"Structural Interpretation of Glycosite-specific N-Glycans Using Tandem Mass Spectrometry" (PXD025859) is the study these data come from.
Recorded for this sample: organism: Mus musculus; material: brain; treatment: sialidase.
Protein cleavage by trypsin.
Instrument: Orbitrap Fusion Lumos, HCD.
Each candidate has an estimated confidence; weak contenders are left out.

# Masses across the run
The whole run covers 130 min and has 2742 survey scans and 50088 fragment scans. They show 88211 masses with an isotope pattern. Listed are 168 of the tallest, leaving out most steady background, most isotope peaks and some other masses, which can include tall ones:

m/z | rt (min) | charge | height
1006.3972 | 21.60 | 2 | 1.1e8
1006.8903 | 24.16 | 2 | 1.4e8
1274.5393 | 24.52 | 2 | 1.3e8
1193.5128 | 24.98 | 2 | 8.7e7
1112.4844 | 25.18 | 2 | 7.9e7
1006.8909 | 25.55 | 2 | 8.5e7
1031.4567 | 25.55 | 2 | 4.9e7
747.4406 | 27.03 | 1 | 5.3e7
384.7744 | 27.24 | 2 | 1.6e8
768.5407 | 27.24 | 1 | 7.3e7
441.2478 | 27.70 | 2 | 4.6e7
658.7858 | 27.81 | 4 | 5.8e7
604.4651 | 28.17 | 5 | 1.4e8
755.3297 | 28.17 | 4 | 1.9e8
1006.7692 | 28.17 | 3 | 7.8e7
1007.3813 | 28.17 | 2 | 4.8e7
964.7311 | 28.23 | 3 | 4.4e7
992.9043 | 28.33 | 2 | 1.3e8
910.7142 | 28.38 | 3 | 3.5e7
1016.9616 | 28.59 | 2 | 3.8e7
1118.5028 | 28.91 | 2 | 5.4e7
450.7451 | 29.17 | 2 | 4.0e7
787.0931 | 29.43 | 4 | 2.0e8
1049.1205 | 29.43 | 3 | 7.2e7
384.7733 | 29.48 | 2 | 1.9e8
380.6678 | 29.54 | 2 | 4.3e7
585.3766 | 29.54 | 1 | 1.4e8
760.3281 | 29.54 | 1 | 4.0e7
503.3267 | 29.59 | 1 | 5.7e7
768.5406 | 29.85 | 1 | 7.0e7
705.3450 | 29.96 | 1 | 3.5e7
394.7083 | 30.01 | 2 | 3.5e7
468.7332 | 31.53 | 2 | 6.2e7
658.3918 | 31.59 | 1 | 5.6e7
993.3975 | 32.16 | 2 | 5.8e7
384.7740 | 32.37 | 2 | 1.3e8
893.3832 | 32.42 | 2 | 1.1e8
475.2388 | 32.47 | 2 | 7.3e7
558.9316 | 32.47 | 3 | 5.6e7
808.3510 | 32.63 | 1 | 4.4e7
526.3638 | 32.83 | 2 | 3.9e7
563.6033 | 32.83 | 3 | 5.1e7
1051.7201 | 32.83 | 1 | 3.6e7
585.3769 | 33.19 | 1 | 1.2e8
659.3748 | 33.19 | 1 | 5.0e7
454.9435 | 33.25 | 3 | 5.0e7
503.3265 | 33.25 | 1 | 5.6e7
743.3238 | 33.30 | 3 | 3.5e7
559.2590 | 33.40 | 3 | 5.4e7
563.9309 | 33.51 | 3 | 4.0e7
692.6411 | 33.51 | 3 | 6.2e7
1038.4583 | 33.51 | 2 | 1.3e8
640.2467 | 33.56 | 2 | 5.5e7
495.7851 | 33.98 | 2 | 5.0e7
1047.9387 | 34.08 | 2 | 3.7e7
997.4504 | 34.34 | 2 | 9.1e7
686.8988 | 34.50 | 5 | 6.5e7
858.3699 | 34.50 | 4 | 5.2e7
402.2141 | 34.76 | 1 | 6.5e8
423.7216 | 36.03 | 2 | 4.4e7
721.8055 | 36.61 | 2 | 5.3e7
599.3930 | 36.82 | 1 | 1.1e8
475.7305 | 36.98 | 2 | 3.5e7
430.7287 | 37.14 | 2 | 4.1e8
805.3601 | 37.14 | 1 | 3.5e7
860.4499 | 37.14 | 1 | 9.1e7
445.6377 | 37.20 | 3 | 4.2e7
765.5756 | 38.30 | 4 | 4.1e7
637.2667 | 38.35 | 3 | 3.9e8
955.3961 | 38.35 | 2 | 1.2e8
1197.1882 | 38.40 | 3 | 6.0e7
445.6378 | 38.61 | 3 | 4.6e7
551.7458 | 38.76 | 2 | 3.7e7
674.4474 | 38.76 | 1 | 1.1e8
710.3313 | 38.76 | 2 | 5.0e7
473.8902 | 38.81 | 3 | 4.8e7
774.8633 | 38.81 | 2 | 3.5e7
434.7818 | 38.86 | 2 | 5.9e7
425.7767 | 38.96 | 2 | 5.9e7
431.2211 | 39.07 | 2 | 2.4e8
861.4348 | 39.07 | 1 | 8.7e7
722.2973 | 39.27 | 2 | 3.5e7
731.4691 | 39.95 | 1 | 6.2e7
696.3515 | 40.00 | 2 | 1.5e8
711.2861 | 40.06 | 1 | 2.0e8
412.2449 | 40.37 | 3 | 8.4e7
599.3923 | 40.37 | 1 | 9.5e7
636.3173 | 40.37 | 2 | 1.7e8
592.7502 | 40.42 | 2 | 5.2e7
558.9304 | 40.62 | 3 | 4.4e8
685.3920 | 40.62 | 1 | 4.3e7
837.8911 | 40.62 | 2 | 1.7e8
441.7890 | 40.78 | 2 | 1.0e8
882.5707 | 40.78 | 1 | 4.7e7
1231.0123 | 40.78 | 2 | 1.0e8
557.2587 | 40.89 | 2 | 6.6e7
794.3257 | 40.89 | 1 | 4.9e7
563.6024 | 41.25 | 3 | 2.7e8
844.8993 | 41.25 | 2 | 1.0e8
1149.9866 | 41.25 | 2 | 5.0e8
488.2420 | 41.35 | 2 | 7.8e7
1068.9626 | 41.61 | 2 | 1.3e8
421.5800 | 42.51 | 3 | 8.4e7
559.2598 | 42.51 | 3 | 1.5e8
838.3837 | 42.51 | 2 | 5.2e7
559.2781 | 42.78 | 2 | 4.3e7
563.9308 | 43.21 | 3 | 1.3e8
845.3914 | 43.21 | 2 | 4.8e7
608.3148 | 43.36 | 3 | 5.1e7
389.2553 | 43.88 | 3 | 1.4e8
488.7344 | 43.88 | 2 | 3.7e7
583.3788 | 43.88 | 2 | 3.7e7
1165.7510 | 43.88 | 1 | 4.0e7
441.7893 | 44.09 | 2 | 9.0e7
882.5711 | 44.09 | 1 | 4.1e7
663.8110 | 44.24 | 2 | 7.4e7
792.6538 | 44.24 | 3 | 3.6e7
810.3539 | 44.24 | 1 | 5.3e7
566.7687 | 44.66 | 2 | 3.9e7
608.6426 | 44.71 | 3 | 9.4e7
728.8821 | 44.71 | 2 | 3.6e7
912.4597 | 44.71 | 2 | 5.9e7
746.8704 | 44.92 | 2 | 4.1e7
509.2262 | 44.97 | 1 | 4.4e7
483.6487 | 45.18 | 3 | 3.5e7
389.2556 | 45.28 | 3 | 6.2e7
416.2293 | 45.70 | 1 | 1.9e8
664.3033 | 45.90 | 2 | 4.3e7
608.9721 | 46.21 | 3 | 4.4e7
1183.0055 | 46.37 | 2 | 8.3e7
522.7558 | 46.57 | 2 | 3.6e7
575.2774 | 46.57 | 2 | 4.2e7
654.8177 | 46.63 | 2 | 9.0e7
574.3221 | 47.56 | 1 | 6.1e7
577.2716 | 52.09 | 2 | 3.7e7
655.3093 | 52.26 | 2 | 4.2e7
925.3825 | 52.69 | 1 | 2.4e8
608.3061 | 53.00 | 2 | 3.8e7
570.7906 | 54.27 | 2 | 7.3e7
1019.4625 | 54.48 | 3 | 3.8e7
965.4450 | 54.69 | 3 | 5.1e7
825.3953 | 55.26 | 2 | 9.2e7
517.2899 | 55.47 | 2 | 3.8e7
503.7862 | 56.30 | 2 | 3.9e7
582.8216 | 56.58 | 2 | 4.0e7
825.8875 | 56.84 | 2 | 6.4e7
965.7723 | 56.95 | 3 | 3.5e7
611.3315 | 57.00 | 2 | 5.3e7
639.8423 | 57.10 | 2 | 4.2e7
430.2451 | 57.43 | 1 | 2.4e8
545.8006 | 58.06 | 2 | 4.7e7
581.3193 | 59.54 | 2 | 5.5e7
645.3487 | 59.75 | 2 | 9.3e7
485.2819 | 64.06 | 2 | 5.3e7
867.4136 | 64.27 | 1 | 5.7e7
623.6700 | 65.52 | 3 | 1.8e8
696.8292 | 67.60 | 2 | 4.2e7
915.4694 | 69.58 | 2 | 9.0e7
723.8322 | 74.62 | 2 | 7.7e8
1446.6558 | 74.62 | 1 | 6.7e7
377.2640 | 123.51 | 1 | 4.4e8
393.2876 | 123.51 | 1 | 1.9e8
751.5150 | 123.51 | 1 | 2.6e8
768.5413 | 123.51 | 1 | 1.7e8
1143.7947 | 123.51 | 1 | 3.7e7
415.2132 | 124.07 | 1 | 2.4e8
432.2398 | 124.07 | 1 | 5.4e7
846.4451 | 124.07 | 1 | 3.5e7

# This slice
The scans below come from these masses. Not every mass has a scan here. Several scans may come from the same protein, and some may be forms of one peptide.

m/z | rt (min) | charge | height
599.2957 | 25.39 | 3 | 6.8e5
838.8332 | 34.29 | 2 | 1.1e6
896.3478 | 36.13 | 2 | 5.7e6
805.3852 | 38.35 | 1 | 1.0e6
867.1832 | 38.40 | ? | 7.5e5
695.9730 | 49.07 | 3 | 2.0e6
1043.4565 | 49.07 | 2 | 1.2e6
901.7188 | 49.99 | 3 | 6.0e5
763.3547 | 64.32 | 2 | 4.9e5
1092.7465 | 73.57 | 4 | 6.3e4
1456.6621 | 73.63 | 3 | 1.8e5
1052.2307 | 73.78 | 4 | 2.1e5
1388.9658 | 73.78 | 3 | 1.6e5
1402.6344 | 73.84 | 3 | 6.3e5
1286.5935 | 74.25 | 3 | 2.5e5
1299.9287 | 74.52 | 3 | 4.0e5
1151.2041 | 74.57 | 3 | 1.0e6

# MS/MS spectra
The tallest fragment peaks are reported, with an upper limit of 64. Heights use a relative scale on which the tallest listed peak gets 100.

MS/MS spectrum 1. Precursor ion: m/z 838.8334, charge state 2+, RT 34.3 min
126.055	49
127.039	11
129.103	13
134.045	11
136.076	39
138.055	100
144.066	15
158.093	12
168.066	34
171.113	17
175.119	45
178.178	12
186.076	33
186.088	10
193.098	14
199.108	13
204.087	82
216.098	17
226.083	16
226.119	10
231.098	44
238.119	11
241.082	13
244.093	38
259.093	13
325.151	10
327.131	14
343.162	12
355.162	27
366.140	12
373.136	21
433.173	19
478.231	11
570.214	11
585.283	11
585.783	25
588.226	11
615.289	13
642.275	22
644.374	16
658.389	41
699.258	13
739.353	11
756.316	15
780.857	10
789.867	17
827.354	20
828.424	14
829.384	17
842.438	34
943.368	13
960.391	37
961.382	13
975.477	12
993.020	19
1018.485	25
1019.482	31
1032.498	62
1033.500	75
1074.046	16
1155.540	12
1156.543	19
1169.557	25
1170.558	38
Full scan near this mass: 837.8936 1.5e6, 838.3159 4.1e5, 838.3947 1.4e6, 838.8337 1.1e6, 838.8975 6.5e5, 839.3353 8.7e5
Candidate sequences:
* NEENTEPGAESAENAD	80%
* none of these	20%
From: Matrin-3 (Matr3, Q8K310), if the peptide is right
Fragment annotation:
mz,ion
134.05,y1
216.10,a2
226.08,b2-H2O
244.09,b2
373.14,b3
570.21,b5-H2O
588.23,b5
699.26,b6-H2O
943.37,y10-NH3
960.39,y10

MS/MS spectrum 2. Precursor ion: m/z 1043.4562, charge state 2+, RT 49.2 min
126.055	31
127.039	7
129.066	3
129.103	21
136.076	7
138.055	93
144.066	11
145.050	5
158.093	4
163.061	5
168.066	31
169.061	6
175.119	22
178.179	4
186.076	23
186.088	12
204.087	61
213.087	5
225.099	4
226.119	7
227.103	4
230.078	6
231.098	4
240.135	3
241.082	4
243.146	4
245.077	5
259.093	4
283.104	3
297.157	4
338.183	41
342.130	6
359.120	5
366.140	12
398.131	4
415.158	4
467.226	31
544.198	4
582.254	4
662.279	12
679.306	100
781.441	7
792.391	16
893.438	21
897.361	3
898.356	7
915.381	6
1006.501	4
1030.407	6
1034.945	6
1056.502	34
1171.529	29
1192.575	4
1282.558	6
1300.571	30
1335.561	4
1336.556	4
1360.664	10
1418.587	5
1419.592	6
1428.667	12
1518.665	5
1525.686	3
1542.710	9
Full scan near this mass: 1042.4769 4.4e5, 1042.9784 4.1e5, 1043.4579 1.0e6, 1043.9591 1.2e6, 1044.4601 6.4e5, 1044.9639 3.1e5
Candidate sequences:
* GQNDENKEDYTIPDEYR	99%
From: Matrin-3 (Matr3, Q8K310)
Fragment annotation:
mz,ion
136.08,imm. Y
158.09,a2
169.06,b2-NH3
175.12,y1
186.09,b2
213.09,PD internal
230.08,ND internal
243.15,NK internal
245.08,DE internal
283.10,b3-NH3
338.18,y2
342.13,PDE internal
359.12,NDE internal
398.13,b4-NH3
415.16,b4
467.23,y3
544.20,b5
582.25,y4
662.28,y5-NH3
679.31,y5
792.39,y6
893.44,y7
898.36,b8-NH3
915.38,b8
1030.41,b9
1034.95,prec-NH3++
1056.50,y8
1171.53,y9
1282.56,y10-H2O
1300.57,y10
1428.67,y11
1525.69,y12-NH3
1542.71,y12

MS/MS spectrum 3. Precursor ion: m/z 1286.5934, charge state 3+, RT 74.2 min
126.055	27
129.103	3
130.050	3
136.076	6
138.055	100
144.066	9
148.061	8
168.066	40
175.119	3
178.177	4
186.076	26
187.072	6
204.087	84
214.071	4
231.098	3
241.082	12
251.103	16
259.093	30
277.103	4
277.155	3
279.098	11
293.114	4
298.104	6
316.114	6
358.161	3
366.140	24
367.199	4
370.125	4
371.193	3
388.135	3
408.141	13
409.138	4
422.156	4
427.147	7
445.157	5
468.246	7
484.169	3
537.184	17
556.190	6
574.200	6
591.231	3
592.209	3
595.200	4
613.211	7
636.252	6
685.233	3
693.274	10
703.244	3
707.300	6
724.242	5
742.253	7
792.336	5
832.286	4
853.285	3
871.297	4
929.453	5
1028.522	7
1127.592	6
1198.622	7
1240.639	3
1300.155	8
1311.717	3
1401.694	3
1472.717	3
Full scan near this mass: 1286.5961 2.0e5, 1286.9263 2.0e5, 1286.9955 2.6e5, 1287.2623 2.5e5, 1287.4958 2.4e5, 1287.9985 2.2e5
Candidate sequences:
* YIITWDHVVALSNESTVTGYK with an N-glycan of about 1461 Da, composition not settled, taking the precursor as the M+1 isotope peak	90%
From: Contactin-1 (Cntn1, P12960)
Fragment annotation:
mz,ion
129.10,y1-H2O
136.08,imm. Y
138.06,ox HexNAc fragment
144.07,ox HexNAc fragment
168.07,ox HexNAc-2H2O
186.08,ox HexNAc-H2O
204.09,ox HexNAc
277.16,b2
366.14,ox HexHexNAc
367.20,y3
468.25,y4
929.45,b7
1028.52,b8
1127.59,b9
1198.62,b10
1300.16,Y1++
1311.72,b11
1401.69,Y2++

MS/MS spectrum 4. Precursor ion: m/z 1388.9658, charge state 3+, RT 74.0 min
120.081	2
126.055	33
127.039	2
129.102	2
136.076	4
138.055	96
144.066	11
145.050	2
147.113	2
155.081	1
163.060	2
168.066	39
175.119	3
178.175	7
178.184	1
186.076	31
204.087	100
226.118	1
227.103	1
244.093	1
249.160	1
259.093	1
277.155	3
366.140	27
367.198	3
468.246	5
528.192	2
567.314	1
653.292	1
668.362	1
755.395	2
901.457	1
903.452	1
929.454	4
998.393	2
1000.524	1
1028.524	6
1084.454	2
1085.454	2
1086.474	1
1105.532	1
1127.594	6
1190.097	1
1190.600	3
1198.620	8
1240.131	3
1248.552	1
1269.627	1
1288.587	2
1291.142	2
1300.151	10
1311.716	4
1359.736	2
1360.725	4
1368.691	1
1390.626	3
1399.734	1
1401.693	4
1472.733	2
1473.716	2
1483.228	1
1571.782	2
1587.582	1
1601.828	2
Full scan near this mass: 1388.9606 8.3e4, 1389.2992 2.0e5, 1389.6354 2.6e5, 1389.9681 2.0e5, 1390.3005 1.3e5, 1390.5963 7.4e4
Candidate sequences:
* YIITWDHVVALSNESTVTGYK plus an N-glycan near 1769 Da; its composition is open	90%
From: Contactin-1 (Cntn1, P12960)
Fragment annotation:
mz,ion
129.10,y1-H2O
136.08,imm. Y
138.06,ox HexNAc fragment
144.07,ox HexNAc fragment
147.11,y1
168.07,ox HexNAc-2H2O
186.08,ox HexNAc-H2O
204.09,ox HexNAc
244.09,NE internal
249.16,a2
277.16,b2
366.14,ox HexHexNAc
367.20,y3
468.25,y4
528.19,ox Hex2HexNAc
567.31,y5
668.36,y6
755.40,y7
901.46,a7
929.45,b7
1000.52,a8
1028.52,b8
1127.59,b9
1198.62,b10
1269.63,y12
1300.15,Y1++
1311.72,b11
1368.69,y13
1401.69,Y2++

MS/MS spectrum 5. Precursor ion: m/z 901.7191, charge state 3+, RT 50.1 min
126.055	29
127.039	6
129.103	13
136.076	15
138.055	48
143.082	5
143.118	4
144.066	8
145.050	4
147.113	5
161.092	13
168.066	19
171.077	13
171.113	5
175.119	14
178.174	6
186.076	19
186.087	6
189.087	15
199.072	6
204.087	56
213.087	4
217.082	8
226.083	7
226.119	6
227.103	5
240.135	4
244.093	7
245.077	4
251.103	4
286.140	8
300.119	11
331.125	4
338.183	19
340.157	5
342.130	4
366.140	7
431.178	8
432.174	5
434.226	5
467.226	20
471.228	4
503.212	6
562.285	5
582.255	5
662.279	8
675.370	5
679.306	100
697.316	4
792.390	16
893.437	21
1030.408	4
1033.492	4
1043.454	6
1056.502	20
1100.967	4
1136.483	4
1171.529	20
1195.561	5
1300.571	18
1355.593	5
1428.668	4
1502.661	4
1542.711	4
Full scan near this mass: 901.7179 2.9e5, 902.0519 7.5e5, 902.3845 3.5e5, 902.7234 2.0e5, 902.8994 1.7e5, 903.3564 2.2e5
Relative to scan 2, the neutral mass is about 617.24 Da heavier. The peaks in common include scan 2's y5, y6, y7, y8, y9, y10, y11 and y12.
Candidate sequences:
* TSENADGQNDENKEDYTIPDEYR	99%
From: Matrin-3 (Matr3, Q8K310)
Fragment annotation:
mz,ion
136.08,imm. Y
161.09,a2
171.08,b2-H2O
175.12,y1
186.09,NA internal
189.09,b2
199.07,SE-H2O internal
213.09,PD internal
217.08,SE internal
226.08,EN-H2O internal
244.09,EN internal
245.08,DE internal
300.12,b3-H2O
331.13,SEN internal
338.18,y2
340.16,y5++
342.13,PDE internal
432.17,b4
467.23,y3
503.21,b5
582.26,y4
662.28,y5-NH3
679.31,y5
792.39,y6
893.44,y7
1043.45,y17++
1056.50,y8
1100.97,y18++
1136.48,y19++
1171.53,y9
1300.57,y10
1428.67,y11
1542.71,y12

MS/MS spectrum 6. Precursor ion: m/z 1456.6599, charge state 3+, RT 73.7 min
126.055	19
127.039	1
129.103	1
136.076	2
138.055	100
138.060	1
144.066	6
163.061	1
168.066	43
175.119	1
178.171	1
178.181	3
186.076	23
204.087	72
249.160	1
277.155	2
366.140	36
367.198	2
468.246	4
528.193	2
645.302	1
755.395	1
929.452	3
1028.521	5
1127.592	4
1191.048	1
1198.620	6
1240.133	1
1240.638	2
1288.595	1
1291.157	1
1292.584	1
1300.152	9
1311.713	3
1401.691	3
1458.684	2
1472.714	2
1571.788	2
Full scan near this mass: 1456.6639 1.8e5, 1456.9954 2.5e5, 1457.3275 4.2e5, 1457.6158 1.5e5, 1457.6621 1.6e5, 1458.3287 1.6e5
Candidate sequences:
* YIITWDHVVALSNESTVTGYK with an N-glycan of about 1972 Da, composition not settled	90%
From: Contactin-1 (Cntn1, P12960)
Fragment annotation:
mz,ion
129.10,y1-H2O
136.08,imm. Y
138.06,ox HexNAc fragment
144.07,ox HexNAc fragment
168.07,ox HexNAc-2H2O
186.08,ox HexNAc-H2O
204.09,ox HexNAc
249.16,a2
277.16,b2
366.14,ox HexHexNAc
367.20,y3
468.25,y4
528.19,ox Hex2HexNAc
755.40,y7
929.45,b7
1028.52,b8
1127.59,b9
1198.62,b10
1300.15,Y1++
1311.71,b11
1401.69,Y2++

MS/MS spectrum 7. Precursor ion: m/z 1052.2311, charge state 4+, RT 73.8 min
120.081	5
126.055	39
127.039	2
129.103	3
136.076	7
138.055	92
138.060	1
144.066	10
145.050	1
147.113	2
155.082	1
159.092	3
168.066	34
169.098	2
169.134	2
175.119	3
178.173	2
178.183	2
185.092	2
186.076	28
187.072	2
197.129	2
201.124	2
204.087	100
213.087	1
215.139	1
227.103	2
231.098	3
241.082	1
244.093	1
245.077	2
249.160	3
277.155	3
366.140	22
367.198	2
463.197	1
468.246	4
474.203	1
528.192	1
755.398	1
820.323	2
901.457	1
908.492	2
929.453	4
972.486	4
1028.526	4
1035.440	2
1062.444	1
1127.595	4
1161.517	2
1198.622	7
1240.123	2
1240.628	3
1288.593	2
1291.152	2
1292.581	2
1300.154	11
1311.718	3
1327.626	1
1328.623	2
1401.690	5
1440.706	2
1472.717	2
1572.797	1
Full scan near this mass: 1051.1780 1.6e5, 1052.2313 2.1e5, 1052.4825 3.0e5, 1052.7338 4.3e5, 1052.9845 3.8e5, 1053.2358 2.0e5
Candidate sequences:
* YIITWDHVVALSNESTVTGYK plus an N-glycan near 1810 Da; its composition is open	90%
From: Contactin-1 (Cntn1, P12960)
Fragment annotation:
mz,ion
129.10,y1-H2O
136.08,imm. Y
138.06,ox HexNAc fragment
144.07,ox HexNAc fragment
147.11,y1
159.09,imm. W
168.07,ox HexNAc-2H2O
186.08,ox HexNAc-H2O
197.13,IT-H2O internal
201.12,LS internal
204.09,ox HexNAc
215.14,IT internal
244.09,NE internal
249.16,a2
277.16,b2
366.14,ox HexHexNAc
367.20,y3
468.25,y4
528.19,ox Hex2HexNAc
755.40,y7
901.46,a7
929.45,b7
1028.53,b8
1127.60,b9
1198.62,b10
1300.15,Y1++
1311.72,b11
1401.69,Y2++

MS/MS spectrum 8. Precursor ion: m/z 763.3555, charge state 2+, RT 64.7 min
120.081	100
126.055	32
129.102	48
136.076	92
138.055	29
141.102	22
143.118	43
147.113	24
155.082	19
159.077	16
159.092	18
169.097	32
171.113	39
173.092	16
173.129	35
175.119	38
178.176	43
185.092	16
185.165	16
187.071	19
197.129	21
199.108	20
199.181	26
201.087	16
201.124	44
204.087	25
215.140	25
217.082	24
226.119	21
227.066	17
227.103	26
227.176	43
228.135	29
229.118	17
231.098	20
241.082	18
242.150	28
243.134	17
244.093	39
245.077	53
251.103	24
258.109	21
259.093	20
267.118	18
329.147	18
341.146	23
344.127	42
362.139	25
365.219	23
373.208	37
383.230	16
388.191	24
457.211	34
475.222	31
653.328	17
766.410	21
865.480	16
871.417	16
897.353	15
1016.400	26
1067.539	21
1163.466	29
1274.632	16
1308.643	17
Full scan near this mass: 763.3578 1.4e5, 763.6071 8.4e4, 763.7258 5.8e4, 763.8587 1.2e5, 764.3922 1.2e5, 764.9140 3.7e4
Candidate sequences:
* GC[Carbamidomethyl]GPSSDVIETFTR	85%
* none of these	15%
From: Contactin-1 (Cntn1, P12960)
Fragment annotation:
mz,ion
120.08,imm. F
175.12,y1
653.33,y5
766.41,y6
865.48,y7
1067.54,y9
1308.64,y12

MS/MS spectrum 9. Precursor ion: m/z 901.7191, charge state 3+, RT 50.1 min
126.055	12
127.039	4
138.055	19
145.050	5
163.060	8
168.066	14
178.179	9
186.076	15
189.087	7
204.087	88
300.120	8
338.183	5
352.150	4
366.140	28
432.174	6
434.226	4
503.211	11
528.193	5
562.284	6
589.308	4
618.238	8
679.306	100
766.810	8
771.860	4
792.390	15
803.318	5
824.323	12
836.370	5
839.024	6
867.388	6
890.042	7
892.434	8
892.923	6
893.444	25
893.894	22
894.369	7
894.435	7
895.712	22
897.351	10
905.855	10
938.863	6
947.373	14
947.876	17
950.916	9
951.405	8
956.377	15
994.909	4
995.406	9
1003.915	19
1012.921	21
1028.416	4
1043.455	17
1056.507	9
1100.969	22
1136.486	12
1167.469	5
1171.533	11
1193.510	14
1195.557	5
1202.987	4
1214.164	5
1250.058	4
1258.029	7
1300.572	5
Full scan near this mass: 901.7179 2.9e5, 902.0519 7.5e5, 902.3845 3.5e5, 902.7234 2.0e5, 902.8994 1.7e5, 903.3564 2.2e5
The same precursor as scan 5 and at about the same time. The peaks in common include that scan's y6, y7, y8, y9, y10, y17++, y18++ and y19++.
Candidate sequences:
* TSENADGQNDENKEDYTIPDEYR	99%
From: Matrin-3 (Matr3, Q8K310)
Fragment annotation:
mz,ion
189.09,b2
300.12,b3-H2O
338.18,y2
432.17,b4
503.21,b5
618.24,b6
679.31,y5
766.81,b14++
771.86,y12++
792.39,y6
803.32,b8
824.32,b15++
839.02,y21+++
893.44,y7
893.89,y14++
895.71,prec-H2O+++
897.35,b16-NH3++
905.86,b16++
947.37,b17-H2O++
947.88,b17-H2O++ isotope
950.92,y15++
956.38,b17++
1003.92,b18-H2O++
1012.92,b18++
1043.46,y17++
1056.51,y8
1100.97,y18++
1136.49,y19++
1171.53,y9
1193.51,y20++
1258.03,y21++
1300.57,y10

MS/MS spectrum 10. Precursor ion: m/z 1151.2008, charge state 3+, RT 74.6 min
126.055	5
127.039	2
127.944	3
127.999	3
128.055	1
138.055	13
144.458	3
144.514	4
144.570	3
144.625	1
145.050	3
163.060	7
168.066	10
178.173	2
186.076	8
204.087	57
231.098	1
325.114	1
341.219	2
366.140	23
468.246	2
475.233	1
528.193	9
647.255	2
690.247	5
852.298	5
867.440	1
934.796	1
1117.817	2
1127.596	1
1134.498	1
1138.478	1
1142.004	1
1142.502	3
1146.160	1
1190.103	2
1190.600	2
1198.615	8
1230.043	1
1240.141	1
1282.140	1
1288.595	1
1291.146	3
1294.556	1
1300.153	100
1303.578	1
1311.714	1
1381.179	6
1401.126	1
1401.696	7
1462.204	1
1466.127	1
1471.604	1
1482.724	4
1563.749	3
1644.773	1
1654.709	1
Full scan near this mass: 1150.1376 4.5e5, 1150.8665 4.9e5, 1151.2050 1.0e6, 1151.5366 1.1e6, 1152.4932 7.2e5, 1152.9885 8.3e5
Candidate sequences:
* YIITWDHVVALSN[Glycan:HexNAc2Hex4]ESTVTGYK selected as M+1	90%
From: Contactin-1 (Cntn1, P12960)
Fragment annotation:
mz,ion
138.06,ox HexNAc fragment
168.07,ox HexNAc-2H2O
186.08,ox HexNAc-H2O
204.09,ox HexNAc
366.14,ox HexHexNAc
468.25,y4
528.19,ox Hex2HexNAc
934.80,Y2+++
1127.60,b9
1198.62,b10
1300.15,Y1++
1311.71,b11
1401.70,Y2++
1482.72,Y3++
1563.75,Y4++
1644.77,Y5++

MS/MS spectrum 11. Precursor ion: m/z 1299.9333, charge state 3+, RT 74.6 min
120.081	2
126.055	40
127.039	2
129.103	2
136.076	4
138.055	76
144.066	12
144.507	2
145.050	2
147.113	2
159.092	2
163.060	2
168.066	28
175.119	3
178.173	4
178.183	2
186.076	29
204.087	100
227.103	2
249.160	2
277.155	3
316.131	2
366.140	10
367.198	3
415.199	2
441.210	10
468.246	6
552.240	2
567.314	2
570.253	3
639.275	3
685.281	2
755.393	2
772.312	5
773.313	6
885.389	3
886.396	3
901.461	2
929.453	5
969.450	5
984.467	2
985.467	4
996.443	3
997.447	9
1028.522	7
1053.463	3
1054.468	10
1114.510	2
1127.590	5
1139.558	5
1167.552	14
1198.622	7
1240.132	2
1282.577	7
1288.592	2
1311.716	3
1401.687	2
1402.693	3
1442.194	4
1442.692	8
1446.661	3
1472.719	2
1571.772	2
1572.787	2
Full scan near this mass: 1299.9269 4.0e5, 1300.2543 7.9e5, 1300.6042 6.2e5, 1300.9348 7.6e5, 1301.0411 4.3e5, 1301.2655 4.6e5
Candidate sequences: no reliable match

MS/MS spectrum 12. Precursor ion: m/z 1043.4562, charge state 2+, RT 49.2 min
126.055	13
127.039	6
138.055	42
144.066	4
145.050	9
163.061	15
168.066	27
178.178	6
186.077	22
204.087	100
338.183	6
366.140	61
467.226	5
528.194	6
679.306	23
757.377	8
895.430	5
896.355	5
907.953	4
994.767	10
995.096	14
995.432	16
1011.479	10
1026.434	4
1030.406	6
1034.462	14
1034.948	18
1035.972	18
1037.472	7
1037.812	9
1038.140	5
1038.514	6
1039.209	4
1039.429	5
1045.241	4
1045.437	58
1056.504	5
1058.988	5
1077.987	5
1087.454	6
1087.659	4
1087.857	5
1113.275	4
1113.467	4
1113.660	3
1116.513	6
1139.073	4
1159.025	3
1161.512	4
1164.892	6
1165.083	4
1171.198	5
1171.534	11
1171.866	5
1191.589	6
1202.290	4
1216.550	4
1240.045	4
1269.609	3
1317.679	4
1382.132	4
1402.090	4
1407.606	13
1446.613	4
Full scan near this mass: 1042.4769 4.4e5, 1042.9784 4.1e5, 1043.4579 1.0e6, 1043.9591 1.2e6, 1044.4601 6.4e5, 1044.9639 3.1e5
Candidate sequences:
* GQNDENKEDYTIPDEYR	50%
* none of these	50%
From: Matrin-3 (Matr3, Q8K310), if the peptide is right
Fragment annotation:
mz,ion
338.18,y2
467.23,y3
679.31,y5
1030.41,b9
1034.95,prec-NH3++
1056.50,y8
1171.53,y9
1407.61,b12

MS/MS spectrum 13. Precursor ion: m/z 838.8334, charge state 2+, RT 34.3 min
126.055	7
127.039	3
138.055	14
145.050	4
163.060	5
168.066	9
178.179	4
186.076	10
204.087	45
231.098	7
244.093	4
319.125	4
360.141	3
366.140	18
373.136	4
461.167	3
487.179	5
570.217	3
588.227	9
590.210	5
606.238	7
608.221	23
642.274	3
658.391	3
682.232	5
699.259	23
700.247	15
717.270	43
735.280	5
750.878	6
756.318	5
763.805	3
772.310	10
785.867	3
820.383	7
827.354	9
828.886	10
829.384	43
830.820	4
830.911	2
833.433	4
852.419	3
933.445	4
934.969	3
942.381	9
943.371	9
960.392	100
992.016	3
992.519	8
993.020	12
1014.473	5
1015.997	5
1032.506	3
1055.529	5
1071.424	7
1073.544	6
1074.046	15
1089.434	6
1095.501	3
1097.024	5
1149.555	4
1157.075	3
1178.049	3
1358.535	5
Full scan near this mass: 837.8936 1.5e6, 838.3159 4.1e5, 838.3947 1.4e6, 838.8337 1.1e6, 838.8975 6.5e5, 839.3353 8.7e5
Candidate sequences:
* NEENTEPGAESAENAD	99%
From: Matrin-3 (Matr3, Q8K310)
Fragment annotation:
mz,ion
231.10,TE internal
244.09,b2
319.13,y3
373.14,b3
487.18,b4
570.22,b5-H2O
588.23,b5
606.24,y6
699.26,b6-H2O
700.25,b6-NH3
717.27,b6
735.28,y7
942.38,b9
943.37,y10-NH3
960.39,y10
1071.42,b10
1089.43,y11
1358.54,b13

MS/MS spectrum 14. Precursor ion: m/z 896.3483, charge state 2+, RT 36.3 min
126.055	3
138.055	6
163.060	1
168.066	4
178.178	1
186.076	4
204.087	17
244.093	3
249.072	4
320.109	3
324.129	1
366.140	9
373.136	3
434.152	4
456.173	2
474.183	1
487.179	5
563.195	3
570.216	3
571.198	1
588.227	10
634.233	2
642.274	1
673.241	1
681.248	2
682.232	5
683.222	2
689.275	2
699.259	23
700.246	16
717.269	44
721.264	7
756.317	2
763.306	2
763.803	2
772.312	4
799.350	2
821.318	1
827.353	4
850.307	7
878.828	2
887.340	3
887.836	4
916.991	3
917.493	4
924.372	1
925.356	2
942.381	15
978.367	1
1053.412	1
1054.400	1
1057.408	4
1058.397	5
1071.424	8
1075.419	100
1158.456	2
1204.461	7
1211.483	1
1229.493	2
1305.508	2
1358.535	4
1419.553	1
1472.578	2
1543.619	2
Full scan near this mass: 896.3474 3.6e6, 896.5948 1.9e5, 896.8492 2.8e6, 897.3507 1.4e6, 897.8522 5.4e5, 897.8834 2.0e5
Compared with scan 13, the neutral mass is about 115.03 Da heavier. Recurring here: scan 13's b2, b3, b4, b5, b6, b9, b10 and b13. Shifted by that mass: scan 13's y3 to 434.15 (y4 here), y6 to 721.26 (y7 here), y7 to 850.31 (y8 here), y10 to 1075.42 (y11 here), y11 to 1204.46 (y12 here).
Candidate sequences:
* NEENTEPGAESAENADD	99%
From: Matrin-3 (Matr3, Q8K310)
Fragment annotation:
mz,ion
244.09,b2
249.07,y2
320.11,y3
373.14,b3
434.15,y4
474.18,EENT internal
487.18,b4
563.20,y5
570.22,b5-H2O
571.20,b5-NH3
588.23,b5
634.23,y6
689.28,a6
699.26,b6-H2O
700.25,b6-NH3
717.27,b6
721.26,y7
850.31,y8
887.34,prec-H2O++
887.84,prec-NH3++
924.37,b9-H2O
925.36,b9-NH3
942.38,b9
978.37,y10
1053.41,b10-H2O
1054.40,b10-NH3
1057.41,y11-H2O
1058.40,y11-NH3
1071.42,b10
1075.42,y11
1158.46,b11
1204.46,y12
1211.48,b12-H2O
1229.49,b12
1305.51,y13
1358.54,b13
1419.55,y14
1472.58,b14
1543.62,b15

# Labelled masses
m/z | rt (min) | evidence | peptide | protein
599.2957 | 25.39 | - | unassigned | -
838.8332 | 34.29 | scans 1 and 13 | NEENTEPGAESAENAD | Matr3
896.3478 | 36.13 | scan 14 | NEENTEPGAESAENADD | Matr3
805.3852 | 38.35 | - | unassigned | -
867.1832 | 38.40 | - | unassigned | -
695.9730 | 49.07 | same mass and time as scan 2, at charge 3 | GQNDENKEDYTIPDEYR | Matr3
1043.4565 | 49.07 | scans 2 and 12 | GQNDENKEDYTIPDEYR | Matr3
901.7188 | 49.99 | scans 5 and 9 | TSENADGQNDENKEDYTIPDEYR | Matr3
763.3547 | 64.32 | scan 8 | GC[Carbamidomethyl]GPSSDVIETFTR | Cntn1
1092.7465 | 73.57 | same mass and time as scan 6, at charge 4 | YIITWDHVVALSNESTVTGYK carrying about 1972 Da of N-glycan of unsettled composition | Cntn1
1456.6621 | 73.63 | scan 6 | YIITWDHVVALSNESTVTGYK, glycosylated (about 1972 Da of glycan, composition uncertain) | Cntn1
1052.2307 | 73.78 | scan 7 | YIITWDHVVALSNESTVTGYK carrying about 1810 Da of N-glycan of unsettled composition | Cntn1
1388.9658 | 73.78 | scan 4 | YIITWDHVVALSNESTVTGYK with an N-glycan of about 1769 Da, composition not settled | Cntn1
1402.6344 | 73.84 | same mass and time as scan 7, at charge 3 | YIITWDHVVALSNESTVTGYK plus an N-glycan near 1810 Da; its composition is open | Cntn1
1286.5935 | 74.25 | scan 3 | YIITWDHVVALSNESTVTGYK with an N-glycan of about 1461 Da, composition not settled, taking the precursor as the M+1 isotope peak | Cntn1
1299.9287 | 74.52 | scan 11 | unassigned | -
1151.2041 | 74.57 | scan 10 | YIITWDHVVALSN[Glycan:HexNAc2Hex4]ESTVTGYK selected as M+1 | Cntn1

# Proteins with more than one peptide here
- Scans 2, 5, 9, 13 and 14: 4 peptides of Matrin-3 (Matr3, Q8K310). These scans cover residues 736-752 and 757-779 of its 846 residues. Scans 1 and 12 may belong here too.
- Scans 3, 4, 6, 7, 8 and 10: 2 peptides of Contactin-1 (Cntn1, P12960). These scans cover residues 890-903 and 923-943 of its 1020 residues.